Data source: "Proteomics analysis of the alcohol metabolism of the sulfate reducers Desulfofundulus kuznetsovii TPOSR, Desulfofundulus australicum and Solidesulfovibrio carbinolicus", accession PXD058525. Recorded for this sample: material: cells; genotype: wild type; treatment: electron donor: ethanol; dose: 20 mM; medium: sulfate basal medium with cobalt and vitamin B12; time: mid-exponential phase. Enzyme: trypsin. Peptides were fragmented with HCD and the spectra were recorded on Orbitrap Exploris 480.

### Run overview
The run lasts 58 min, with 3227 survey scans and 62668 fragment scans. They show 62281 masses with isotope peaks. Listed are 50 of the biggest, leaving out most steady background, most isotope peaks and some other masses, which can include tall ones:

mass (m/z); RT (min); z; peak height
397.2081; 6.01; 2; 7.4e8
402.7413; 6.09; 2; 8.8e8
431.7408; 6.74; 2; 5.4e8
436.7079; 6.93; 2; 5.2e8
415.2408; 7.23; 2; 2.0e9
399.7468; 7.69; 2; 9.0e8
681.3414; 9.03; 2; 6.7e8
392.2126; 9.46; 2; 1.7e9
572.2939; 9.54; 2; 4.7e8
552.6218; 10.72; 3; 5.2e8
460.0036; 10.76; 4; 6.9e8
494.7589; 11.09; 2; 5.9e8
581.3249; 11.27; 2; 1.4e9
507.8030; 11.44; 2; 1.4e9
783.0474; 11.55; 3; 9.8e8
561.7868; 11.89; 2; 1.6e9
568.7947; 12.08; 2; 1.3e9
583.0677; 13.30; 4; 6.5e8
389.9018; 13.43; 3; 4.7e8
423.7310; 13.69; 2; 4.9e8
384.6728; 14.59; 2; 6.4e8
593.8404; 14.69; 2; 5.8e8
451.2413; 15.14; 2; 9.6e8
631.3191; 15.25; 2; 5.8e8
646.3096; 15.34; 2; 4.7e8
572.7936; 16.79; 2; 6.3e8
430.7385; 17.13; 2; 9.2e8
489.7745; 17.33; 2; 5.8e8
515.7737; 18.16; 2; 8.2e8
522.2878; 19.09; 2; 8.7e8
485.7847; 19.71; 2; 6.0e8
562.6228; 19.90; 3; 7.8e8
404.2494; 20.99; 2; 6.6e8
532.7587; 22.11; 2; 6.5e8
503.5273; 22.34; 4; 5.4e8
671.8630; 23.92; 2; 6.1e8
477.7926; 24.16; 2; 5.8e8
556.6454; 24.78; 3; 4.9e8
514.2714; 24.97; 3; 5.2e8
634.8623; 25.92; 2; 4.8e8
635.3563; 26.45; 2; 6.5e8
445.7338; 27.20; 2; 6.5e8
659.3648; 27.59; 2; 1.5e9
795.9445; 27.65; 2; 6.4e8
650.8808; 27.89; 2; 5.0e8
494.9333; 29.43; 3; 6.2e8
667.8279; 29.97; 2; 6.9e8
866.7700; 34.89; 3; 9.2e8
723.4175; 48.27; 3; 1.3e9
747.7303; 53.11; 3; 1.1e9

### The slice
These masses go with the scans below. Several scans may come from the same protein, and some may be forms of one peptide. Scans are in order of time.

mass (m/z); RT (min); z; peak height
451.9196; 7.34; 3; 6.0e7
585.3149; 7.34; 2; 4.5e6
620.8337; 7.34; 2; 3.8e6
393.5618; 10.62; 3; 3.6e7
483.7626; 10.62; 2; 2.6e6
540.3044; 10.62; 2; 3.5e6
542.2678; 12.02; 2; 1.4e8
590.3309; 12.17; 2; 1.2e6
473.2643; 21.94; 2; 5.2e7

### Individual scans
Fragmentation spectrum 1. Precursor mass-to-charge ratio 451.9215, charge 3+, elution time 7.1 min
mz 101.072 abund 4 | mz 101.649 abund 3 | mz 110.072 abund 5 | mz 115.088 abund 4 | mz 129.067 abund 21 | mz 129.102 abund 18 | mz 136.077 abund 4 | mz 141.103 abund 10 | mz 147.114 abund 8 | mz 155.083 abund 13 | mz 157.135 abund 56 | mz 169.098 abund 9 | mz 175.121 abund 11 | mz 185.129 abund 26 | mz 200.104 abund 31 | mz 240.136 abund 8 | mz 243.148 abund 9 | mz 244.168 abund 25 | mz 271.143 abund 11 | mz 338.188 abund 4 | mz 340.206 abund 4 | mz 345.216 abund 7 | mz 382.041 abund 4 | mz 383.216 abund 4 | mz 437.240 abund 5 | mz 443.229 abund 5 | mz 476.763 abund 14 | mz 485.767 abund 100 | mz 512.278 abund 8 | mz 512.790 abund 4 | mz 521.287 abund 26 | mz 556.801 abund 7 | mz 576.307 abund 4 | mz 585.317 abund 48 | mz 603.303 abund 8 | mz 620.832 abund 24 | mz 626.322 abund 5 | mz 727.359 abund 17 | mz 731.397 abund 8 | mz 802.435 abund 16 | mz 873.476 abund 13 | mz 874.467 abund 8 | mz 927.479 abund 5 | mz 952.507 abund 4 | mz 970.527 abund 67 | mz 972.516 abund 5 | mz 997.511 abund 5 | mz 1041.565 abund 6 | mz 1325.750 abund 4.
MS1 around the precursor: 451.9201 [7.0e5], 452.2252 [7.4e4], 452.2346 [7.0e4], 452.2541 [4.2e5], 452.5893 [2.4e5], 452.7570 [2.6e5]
Identified fragments: y1 at 147.114, y2 at 244.168, y3 at 345.216, y5 at 603.303, y6 at 731.397, y7 at 802.435, y8 at 873.476, y8++ at 437.240, y9 at 970.527, y9++ at 485.767, y10 at 1041.565, y10++ at 521.287, y11++ at 556.801, y12++ at 585.317, y13++ at 620.832, b2 at 185.129, y1-H2O at 129.102, y9-H2O at 952.507, y9-H2O++ at 476.763, y10-H2O++ at 512.278, y12-H2O++ at 576.307, a2 at 157.135, int(AG-CO) at 101.072, int(AG) at 129.067, int(AP-CO) at 141.103, int(AP) at 169.098, int(AGA) at 200.104, int(AAP) at 240.136, int(AGAA) at 271.143, int(PAAKEE) at 626.322
Best match: LAGAAPAAKEETPK (very high)

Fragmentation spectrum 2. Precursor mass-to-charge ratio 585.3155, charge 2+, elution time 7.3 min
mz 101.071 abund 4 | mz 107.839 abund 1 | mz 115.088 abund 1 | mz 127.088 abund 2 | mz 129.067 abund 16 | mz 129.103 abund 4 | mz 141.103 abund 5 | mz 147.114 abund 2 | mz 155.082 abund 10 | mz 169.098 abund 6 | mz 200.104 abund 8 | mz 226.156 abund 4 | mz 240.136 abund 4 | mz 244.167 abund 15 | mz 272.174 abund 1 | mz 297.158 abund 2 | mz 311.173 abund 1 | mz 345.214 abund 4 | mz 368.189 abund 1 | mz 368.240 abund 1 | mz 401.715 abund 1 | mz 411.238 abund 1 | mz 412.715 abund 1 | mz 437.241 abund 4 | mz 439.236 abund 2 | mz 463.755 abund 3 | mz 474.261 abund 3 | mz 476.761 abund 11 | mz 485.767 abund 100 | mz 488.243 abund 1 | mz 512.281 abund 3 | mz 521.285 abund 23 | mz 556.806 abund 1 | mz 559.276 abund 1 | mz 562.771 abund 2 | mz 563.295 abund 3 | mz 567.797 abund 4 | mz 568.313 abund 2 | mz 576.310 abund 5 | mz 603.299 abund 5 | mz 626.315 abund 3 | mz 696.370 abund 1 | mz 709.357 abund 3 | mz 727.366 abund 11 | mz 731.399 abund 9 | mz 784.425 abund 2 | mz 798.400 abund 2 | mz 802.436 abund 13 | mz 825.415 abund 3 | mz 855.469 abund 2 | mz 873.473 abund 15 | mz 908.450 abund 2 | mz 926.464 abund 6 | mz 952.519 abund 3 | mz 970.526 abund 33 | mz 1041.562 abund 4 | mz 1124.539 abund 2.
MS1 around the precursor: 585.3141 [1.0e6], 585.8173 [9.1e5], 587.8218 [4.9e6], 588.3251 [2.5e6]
Relative to scan 1, the neutral mass is about 184.13 Da lighter. The two peak together, so the shorter may have broken off the longer in the ion source. Recurring here: scan 1's y7, y8, y8++, y9, y9++, y10, y10++ and y11++.
Identified fragments: y1 at 147.114, y2 at 244.167, y3 at 345.214, y4 at 474.261, y5 at 603.299, y6 at 731.399, y7 at 802.436, y8 at 873.473, y8++ at 437.241, y9 at 970.526, y9++ at 485.767, y10 at 1041.562, y10++ at 521.285, y11++ at 556.806, b2 at 129.067, b3 at 200.104, b4 at 297.158, b6 at 439.236, b8 at 696.370, b9 at 825.415, b10 at 926.464, y1-H2O at 129.103, y2-H2O at 226.156, y7-H2O at 784.425, y8-H2O at 855.469, y9-H2O at 952.519, y9-H2O++ at 476.761, y10-H2O++ at 512.281, b10-H2O at 908.450, a2 at 101.071, a6 at 411.238, prec-H2O++ at 576.310, int(AP-CO) at 141.103, int(AP) at 169.098, int(AAP) at 240.136, int(AAPA) at 311.173, int(PAAKEE) at 626.315
Best match: GAAPAAKEETPK (very high)

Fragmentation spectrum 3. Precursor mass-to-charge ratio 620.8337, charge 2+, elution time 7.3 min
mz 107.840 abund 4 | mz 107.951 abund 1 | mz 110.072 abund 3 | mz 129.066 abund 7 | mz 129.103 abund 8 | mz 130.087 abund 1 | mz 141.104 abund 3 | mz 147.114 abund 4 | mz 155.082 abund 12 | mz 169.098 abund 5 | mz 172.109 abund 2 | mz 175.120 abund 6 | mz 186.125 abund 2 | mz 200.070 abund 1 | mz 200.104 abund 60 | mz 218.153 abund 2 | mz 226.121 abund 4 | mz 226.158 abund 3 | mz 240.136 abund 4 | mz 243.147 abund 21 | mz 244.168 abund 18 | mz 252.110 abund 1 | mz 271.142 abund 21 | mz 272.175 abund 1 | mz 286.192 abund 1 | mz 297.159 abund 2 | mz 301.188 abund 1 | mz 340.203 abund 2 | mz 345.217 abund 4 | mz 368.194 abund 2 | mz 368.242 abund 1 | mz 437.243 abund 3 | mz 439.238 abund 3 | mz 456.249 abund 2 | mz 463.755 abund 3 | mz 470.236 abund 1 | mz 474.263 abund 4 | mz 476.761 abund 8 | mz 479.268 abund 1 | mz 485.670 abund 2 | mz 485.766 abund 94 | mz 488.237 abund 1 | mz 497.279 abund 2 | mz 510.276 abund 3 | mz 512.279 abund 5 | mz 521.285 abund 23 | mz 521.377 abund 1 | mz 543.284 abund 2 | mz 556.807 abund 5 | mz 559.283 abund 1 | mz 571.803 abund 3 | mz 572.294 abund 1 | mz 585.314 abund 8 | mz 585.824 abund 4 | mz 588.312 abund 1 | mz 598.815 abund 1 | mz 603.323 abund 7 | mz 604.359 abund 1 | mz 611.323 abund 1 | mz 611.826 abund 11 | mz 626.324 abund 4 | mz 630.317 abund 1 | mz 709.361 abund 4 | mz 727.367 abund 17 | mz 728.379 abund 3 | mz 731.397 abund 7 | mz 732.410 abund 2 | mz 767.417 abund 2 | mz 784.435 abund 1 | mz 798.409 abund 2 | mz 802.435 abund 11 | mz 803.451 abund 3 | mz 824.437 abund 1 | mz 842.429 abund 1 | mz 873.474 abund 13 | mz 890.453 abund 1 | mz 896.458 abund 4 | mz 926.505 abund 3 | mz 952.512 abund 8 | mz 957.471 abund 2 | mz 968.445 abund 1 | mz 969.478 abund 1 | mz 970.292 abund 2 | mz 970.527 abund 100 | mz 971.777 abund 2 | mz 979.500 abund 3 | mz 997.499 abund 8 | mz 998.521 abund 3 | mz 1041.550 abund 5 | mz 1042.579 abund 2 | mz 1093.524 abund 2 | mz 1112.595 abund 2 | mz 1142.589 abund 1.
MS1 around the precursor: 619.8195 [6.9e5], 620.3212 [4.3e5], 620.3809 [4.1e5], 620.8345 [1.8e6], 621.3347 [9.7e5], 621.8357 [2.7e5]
Relative to scan 2, this peptide measures about 71.04 Da heavier. The two peak together, so the shorter may have broken off the longer in the ion source. The peaks in common include that scan's y7, y8, y8++, y9, y9++, y10, y10++ and y11++. Shifted by that mass: scan 2's b2 to 200.104 (b3 here), b3 to 271.142 (b4 here), b4 to 368.194 (b5 here), b6 to 510.276 (b7 here), b8 to 767.417 (b9 here).
Identified fragments: y1 at 147.114, y2 at 244.168, y3 at 345.217, y4 at 474.263, y6 at 731.397, y7 at 802.435, y8 at 873.474, y8++ at 437.243, y9 at 970.527, y9++ at 485.766, y10 at 1041.550, y10++ at 521.285, y11 at 1112.595, y11++ at 556.807, y12++ at 585.314, b2 at 129.066, b3 at 200.104, b4 at 271.142, b5 at 368.194, b6 at 439.238, b7 at 510.276, b9 at 767.417, b10 at 896.458, b11 at 997.499, y1-H2O at 129.103, y1-NH3 at 130.087, y2-H2O at 226.158, y4-H2O at 456.249, y7-H2O at 784.435, y9-H2O at 952.512, y9-H2O++ at 476.761, y10-H2O++ at 512.279, b11-H2O at 979.500, a3 at 172.109, a4 at 243.147, a5 at 340.203, prec-H2O++ at 611.826, int(AP-CO) at 141.104, int(AP) at 169.098, int(AAP) at 240.136, int(GAAP) at 297.159, int(KEET) at 488.237
Best match: AGAAPAAKEETPK (very high)

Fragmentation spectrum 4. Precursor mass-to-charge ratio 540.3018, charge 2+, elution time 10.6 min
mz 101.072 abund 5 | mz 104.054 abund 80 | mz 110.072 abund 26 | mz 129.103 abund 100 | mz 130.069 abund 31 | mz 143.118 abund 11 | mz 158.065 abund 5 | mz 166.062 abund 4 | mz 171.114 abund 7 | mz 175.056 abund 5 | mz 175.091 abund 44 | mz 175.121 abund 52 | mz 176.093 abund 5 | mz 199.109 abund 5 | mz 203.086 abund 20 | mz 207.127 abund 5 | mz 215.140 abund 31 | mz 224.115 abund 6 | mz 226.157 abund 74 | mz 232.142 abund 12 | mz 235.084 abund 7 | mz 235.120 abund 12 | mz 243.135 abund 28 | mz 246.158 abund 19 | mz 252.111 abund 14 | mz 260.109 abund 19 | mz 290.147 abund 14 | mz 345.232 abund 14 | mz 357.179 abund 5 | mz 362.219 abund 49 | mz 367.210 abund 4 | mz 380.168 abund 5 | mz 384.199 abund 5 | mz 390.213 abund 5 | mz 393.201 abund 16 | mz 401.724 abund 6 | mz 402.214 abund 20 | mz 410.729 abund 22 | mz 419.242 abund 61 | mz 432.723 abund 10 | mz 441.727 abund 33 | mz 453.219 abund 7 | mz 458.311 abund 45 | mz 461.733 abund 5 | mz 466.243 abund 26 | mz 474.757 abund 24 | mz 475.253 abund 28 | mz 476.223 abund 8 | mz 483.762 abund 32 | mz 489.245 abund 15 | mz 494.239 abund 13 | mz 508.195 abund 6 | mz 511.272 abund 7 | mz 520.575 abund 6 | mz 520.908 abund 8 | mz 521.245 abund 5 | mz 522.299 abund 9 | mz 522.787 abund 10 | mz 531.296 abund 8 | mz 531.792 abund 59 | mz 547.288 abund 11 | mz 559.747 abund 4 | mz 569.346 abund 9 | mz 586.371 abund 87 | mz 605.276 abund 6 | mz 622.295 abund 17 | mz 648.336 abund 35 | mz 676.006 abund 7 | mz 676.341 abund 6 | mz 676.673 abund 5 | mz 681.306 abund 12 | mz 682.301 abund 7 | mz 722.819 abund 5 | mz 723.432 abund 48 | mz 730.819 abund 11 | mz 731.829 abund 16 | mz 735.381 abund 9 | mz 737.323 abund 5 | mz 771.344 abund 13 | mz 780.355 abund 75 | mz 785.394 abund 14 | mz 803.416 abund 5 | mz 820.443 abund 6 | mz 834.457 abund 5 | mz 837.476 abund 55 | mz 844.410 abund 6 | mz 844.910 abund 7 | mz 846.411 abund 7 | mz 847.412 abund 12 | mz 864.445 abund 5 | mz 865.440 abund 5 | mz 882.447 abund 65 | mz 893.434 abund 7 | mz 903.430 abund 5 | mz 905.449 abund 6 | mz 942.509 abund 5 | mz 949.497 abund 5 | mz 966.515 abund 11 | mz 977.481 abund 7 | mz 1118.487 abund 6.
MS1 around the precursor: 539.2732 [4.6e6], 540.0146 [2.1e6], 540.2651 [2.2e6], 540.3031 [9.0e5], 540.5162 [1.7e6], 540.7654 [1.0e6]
Identified fragments: y1 at 175.121, y2 at 246.158, y4 at 458.311, y5 at 586.371, y6 at 723.432, y6++ at 362.219, y7 at 837.476, y7++ at 419.242, y8 at 966.515, y8++ at 483.762, b2 at 243.135, b3 at 357.179, b4 at 494.239, b5 at 622.295, b6 at 735.381, b7 at 834.457, y5-NH3 at 569.346, y7-NH3 at 820.443, y7-NH3++ at 410.729, y8-NH3 at 949.497, y8-H2O++ at 474.757, y8-NH3++ at 475.253, b4-H2O at 476.223, b5-NH3 at 605.276, a2 at 215.140, a4 at 466.243, prec-H2O++ at 531.296, prec-NH3++ at 531.792, int(VA-CO) at 143.118, int(VA) at 171.114, int(NH-CO) at 224.115, int(NH) at 252.111, int(NHQ) at 380.168, imm(Q) at 101.072, imm(H) at 110.072
Best match: LENHQLVAR (high)

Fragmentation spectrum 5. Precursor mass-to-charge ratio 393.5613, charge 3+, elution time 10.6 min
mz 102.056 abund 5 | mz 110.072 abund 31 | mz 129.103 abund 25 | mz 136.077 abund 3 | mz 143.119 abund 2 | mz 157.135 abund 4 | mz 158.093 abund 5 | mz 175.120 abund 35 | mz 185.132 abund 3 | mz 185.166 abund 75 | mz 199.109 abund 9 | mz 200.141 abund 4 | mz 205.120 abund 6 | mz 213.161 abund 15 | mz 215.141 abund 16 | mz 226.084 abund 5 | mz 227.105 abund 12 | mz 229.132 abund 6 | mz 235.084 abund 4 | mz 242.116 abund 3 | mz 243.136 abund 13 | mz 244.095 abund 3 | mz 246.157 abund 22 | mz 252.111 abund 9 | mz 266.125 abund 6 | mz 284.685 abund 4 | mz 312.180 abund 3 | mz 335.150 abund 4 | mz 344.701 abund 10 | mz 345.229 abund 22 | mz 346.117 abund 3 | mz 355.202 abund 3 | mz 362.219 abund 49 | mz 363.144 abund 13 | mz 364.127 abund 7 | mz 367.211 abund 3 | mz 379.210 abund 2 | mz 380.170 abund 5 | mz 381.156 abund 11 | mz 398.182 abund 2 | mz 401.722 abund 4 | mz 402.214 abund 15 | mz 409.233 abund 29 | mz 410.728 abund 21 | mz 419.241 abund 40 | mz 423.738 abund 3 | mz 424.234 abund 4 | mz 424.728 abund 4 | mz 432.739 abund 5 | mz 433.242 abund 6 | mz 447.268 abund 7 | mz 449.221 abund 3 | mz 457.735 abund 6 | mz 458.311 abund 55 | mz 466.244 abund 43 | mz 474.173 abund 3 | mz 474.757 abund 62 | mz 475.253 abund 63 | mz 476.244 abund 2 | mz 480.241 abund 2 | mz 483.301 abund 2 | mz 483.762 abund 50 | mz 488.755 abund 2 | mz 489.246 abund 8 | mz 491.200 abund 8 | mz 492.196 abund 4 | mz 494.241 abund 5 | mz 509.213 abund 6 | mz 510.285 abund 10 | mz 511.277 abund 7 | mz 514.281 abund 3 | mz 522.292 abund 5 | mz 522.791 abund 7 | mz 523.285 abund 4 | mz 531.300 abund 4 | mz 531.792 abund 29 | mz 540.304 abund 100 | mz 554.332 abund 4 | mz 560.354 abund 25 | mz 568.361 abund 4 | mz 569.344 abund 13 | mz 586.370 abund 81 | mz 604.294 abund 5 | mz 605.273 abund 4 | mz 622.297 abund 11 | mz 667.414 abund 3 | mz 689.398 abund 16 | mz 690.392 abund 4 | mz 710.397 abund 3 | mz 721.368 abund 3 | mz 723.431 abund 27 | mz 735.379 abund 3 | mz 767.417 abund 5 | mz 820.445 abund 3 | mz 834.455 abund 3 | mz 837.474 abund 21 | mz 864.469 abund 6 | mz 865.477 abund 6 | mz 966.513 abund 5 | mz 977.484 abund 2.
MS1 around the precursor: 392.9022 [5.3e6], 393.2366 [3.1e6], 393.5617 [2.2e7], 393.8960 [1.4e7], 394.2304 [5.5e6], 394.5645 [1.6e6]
Against scan 4, the neutral mass is about 99.07 Da heavier. The two peak together, so the shorter may have broken off the longer in the ion source. Shared peaks include that scan's y4, y5, y6, y6++, y7, y7++, y8 and y8++. Shifted by that mass: scan 4's b5 to 721.368 (b6 here), b6 to 834.455 (b7 here).
Identified fragments: y1 at 175.120, y2 at 246.157, y3 at 345.229, y4 at 458.311, y5 at 586.370, y6 at 723.431, y6++ at 362.219, y7 at 837.474, y7++ at 419.241, y8 at 966.513, y8++ at 483.762, y9++ at 540.304, b2 at 213.161, b6 at 721.368, b7 at 834.455, y1-NH3 at 158.093, y2-NH3 at 229.132, y5-NH3 at 569.344, y7-NH3 at 820.445, y7-NH3++ at 410.728, y8-H2O++ at 474.757, y8-NH3++ at 475.253, y9-H2O++ at 531.300, y9-NH3++ at 531.792, a2 at 185.166, int(LE-CO) at 215.141, int(EN-H2O) at 226.084, int(LE) at 243.136, int(EN) at 244.095, int(NH) at 252.111, int(HQ) at 266.125, int(ENH-H2O) at 363.144, int(HQL) at 379.210, int(NHQ) at 380.170, int(ENH) at 381.156, int(LENH) at 494.241, int(ENHQ) at 509.213, imm(E) at 102.056, imm(H) at 110.072
Best match: VLENHQLVAR (very high)

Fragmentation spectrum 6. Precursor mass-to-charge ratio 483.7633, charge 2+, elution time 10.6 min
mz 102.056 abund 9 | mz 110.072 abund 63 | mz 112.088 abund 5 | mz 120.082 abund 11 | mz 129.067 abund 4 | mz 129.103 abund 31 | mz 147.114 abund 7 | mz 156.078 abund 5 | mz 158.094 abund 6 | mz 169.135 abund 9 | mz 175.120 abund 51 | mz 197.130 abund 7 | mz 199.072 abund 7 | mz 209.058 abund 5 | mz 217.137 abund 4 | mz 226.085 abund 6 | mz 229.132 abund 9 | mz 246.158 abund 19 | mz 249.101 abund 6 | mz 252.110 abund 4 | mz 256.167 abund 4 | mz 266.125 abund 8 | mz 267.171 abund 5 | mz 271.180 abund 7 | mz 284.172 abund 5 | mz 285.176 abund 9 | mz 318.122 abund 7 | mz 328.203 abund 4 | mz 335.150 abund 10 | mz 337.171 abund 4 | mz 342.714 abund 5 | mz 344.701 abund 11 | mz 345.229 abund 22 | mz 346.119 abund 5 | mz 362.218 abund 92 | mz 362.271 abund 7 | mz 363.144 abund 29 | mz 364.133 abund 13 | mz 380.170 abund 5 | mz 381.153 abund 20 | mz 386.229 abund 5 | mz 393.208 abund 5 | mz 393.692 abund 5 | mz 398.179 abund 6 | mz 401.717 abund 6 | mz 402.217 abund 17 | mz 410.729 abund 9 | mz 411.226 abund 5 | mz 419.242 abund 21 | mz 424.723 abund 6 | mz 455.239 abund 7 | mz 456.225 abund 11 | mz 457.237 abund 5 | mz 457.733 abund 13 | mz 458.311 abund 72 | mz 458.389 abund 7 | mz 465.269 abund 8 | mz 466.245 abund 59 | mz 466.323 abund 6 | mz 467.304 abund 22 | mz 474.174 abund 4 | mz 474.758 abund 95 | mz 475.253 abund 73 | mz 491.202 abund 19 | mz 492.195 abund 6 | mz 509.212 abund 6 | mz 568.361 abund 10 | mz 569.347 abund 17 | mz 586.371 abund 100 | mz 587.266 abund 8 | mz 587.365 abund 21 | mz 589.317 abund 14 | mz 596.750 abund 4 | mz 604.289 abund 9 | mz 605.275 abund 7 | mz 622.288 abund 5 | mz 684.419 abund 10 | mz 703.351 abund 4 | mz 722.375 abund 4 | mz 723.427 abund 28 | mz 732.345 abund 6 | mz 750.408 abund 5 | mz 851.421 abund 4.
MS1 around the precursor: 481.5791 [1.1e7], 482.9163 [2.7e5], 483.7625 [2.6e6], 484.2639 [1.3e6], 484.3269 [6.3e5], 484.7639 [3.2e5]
Against scan 4, this peptide measures about 113.08 Da lighter. The two peak together, so the shorter may have broken off the longer in the ion source. Shared peaks include that scan's y1, y2, y4, y5, y6, y6++ and y7++. Shifted by that mass: that scan's b4 to 381.153 (b3 here), b5 to 509.212 (b4 here).
Identified fragments: y1 at 175.120, y2 at 246.158, y3 at 345.229, y4 at 458.311, y5 at 586.371, y6 at 723.427, y6++ at 362.218, y7++ at 419.242, b3 at 381.153, b4 at 509.212, y1-NH3 at 158.094, y2-NH3 at 229.132, y3-NH3 at 328.203, y5-NH3 at 569.347, y5-NH3++ at 285.176, y7-NH3++ at 410.729, b2-H2O at 226.085, b3-H2O at 363.144, b3-NH3 at 364.133, b4-H2O at 491.202, b5-H2O at 604.289, b5-NH3 at 605.275, b6-H2O at 703.351, a1 at 102.056, prec-H2O++ at 474.758, prec-NH3++ at 475.253, int(NH) at 252.110, int(HQ) at 266.125, int(NHQ) at 380.170, imm(H) at 110.072, imm(R-NH3) at 112.088
Best match: ENHQLVAR (very high)

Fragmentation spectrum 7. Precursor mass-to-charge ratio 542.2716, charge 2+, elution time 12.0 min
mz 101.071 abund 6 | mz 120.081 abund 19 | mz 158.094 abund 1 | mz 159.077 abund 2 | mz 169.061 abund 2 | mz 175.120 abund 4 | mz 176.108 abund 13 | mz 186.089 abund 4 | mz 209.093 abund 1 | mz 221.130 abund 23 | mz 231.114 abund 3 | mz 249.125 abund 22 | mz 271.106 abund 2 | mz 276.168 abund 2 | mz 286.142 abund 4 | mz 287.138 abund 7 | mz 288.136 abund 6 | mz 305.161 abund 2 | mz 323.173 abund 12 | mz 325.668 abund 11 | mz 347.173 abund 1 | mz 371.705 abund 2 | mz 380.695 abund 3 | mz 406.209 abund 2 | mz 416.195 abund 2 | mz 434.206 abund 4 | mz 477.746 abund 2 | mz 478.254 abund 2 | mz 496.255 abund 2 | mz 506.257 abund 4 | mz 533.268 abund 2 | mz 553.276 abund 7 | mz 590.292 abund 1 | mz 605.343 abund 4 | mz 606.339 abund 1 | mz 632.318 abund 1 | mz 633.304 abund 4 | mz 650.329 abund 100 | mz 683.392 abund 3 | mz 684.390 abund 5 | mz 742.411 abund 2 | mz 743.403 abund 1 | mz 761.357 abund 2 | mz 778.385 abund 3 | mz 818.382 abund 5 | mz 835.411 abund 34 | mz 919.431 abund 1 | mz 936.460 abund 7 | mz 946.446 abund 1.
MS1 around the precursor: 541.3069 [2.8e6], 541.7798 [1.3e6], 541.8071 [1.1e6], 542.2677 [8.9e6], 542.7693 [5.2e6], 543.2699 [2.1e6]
Identified fragments: y1 at 175.120, y2 at 276.168, y4 at 496.255, y5 at 553.276, y6 at 650.329, y6++ at 325.668, y7 at 778.385, y8 at 835.411, y9 at 936.460, b2 at 249.125, b4 at 434.206, y1-NH3 at 158.094, y6-H2O at 632.318, y6-NH3 at 633.304, y7-NH3 at 761.357, y7-H2O++ at 380.695, y8-NH3 at 818.382, y9-NH3 at 919.431, b2-H2O at 231.114, b3-H2O at 288.136, b4-H2O at 416.195, a2 at 221.130, a4 at 406.209, int(TG) at 159.077, int(GQ) at 186.089, int(TGQ) at 287.138, imm(Q) at 101.071, imm(F) at 120.081
Best match: FTGQPGGYTR (high)

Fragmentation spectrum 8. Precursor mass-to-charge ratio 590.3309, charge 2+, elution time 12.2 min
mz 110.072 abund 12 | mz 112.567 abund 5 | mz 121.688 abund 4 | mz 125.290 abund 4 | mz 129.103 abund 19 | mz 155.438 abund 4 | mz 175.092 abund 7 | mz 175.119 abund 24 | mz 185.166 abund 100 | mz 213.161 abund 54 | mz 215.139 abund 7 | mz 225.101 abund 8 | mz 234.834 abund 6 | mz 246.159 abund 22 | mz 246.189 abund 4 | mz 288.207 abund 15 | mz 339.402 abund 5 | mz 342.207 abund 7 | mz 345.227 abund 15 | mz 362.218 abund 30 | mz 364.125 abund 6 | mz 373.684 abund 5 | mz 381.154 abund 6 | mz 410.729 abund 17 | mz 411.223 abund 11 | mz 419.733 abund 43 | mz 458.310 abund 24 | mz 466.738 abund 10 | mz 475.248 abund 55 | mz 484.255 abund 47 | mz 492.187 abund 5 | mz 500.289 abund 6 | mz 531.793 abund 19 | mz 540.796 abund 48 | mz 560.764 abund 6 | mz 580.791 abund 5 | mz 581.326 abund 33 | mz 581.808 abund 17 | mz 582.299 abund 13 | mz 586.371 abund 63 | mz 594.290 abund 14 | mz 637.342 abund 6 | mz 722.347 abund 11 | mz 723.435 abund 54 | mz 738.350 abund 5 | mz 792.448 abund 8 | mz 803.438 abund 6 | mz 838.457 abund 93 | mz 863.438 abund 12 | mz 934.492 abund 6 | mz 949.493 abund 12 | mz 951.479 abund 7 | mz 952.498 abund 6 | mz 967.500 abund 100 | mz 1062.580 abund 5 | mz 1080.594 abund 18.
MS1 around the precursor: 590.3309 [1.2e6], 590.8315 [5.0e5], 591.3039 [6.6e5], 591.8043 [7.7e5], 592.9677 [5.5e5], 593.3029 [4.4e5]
Compared with scan 5, the neutral mass is about 0.99 Da heavier. Shared peaks include that scan's b2, y1, y2, y3, y4, y5, y6 and y6++. Shifted by that mass, divided by the ion's charge: scan 5's b6 to 722.347, y7 to 838.457, y7++ to 419.733, y8 to 967.500, y8++ to 484.255.
Identified fragments: y1 at 175.119, y2 at 246.159, y3 at 345.227, y4 at 458.310, y5 at 586.371, y6 at 723.435, y6++ at 362.218, y7 at 838.457, y7++ at 419.733, y8 at 967.500, y8++ at 484.255, y9 at 1080.594, y9++ at 540.796, b2 at 213.161, b3 at 342.207, b5 at 594.290, b6 at 722.347, b8 at 934.492, y7-NH3++ at 411.223, y8-H2O at 949.493, y8-H2O++ at 475.248, y9-H2O at 1062.580, y9-H2O++ at 531.793, a2 at 185.166, prec-H2O++ at 581.326, prec-NH3++ at 581.808, int(N[+0.9840]HQ) at 381.154, imm(H) at 110.072
Best match: VLEN[+0.9840]HQLVAR (very high)

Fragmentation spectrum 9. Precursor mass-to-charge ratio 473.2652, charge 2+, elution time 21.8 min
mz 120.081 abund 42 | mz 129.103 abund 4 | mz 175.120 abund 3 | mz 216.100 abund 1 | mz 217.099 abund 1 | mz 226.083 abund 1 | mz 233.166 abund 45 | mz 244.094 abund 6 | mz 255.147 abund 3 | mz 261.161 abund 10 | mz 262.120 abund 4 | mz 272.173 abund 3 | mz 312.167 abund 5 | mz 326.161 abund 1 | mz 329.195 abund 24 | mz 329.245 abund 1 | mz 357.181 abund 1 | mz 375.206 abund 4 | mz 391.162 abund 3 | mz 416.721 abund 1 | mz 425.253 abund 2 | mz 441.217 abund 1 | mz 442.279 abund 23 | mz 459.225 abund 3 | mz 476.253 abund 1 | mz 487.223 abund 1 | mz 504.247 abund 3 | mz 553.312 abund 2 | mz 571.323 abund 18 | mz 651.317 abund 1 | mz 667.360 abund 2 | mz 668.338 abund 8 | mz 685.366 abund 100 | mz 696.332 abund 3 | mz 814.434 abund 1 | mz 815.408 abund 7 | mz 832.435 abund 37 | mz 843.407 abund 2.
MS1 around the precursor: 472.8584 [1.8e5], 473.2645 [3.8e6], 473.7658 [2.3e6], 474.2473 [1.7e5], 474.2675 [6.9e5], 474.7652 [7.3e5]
Identified fragments: y1 at 175.120, y2 at 272.173, y3 at 329.195, y4 at 442.279, y5 at 571.323, y6 at 685.366, y7 at 832.435, y7++ at 416.721, b2 at 261.161, b3 at 375.206, b4 at 504.247, y2-NH3 at 255.147, y3-NH3 at 312.167, y4-NH3 at 425.253, y5-H2O at 553.312, y6-H2O at 667.360, y6-NH3 at 668.338, y7-NH3 at 815.408, b4-NH3 at 487.223, a2 at 233.166, a4 at 476.253, int(NE-CO) at 216.100, int(NE-H2O) at 226.083, int(NE) at 244.094, int(FN) at 262.120, int(NEI) at 357.181, int(FNE) at 391.162, imm(F) at 120.081
Best match: LFNEIGPR (very high)

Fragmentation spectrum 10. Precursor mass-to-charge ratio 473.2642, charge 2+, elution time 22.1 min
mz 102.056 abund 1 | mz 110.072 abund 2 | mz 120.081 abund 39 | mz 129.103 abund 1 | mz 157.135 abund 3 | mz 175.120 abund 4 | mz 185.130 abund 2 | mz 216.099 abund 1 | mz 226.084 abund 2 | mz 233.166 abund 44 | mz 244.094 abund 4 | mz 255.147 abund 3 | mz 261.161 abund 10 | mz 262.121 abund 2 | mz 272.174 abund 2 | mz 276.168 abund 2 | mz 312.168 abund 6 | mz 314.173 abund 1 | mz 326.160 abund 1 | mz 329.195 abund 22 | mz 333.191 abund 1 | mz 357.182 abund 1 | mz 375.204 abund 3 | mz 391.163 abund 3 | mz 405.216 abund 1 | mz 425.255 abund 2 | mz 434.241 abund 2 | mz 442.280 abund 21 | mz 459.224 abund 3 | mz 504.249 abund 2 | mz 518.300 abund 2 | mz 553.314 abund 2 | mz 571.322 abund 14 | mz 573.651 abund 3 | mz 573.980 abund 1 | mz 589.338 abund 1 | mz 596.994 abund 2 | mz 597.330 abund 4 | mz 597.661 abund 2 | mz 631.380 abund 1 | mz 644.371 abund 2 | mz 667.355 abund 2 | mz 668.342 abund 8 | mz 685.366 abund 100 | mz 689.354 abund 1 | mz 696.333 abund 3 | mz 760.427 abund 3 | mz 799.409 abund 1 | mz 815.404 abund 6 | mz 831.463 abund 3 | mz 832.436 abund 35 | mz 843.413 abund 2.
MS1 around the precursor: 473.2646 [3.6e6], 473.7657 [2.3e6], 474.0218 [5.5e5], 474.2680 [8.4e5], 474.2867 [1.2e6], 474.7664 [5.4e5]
The same precursor as scan 9 and at about the same time. Recurring here: that scan's b4, y1, y2, y3, y4, y5, y6 and y7.
Identified fragments: y1 at 175.120, y2 at 272.174, y3 at 329.195, y4 at 442.280, y5 at 571.322, y6 at 685.366, y7 at 832.436, b2 at 261.161, b3 at 375.204, b4 at 504.249, y2-NH3 at 255.147, y3-NH3 at 312.168, y4-NH3 at 425.255, y5-H2O at 553.314, y6-H2O at 667.355, y6-NH3 at 668.342, y7-NH3 at 815.404, a2 at 233.166, int(NE-CO) at 216.099, int(NE-H2O) at 226.084, int(NE) at 244.094, int(FN) at 262.121, int(NEI) at 357.182, int(FNE) at 391.163, imm(E) at 102.056, imm(F) at 120.081
Best match: LFNEIGPR (very high)

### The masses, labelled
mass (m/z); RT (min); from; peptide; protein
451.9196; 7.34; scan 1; LAGAAPAAKEETPK; rplQ
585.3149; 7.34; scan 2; GAAPAAKEETPK; rplQ
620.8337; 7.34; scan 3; AGAAPAAKEETPK; rplQ
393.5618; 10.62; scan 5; VLENHQLVAR; rplQ
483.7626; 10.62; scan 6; ENHQLVAR; rplQ
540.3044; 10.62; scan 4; LENHQLVAR; rplQ
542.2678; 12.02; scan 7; FTGQPGGYTR; rplQ
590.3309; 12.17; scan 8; VLEN[+0.9840]HQLVAR; rplQ
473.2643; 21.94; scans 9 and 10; LFNEIGPR; rplQ

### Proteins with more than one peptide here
- Scans 1, 2, 3, 4, 5, 6, 7, 8, 9 and 10: 8 peptides of Large ribosomal subunit protein bL17 (rplQ, A0A4P6HNR9, Solidesulfovibrio carbinolicus). These scans cover residues 69-96 and 119-132 of its 138 residues.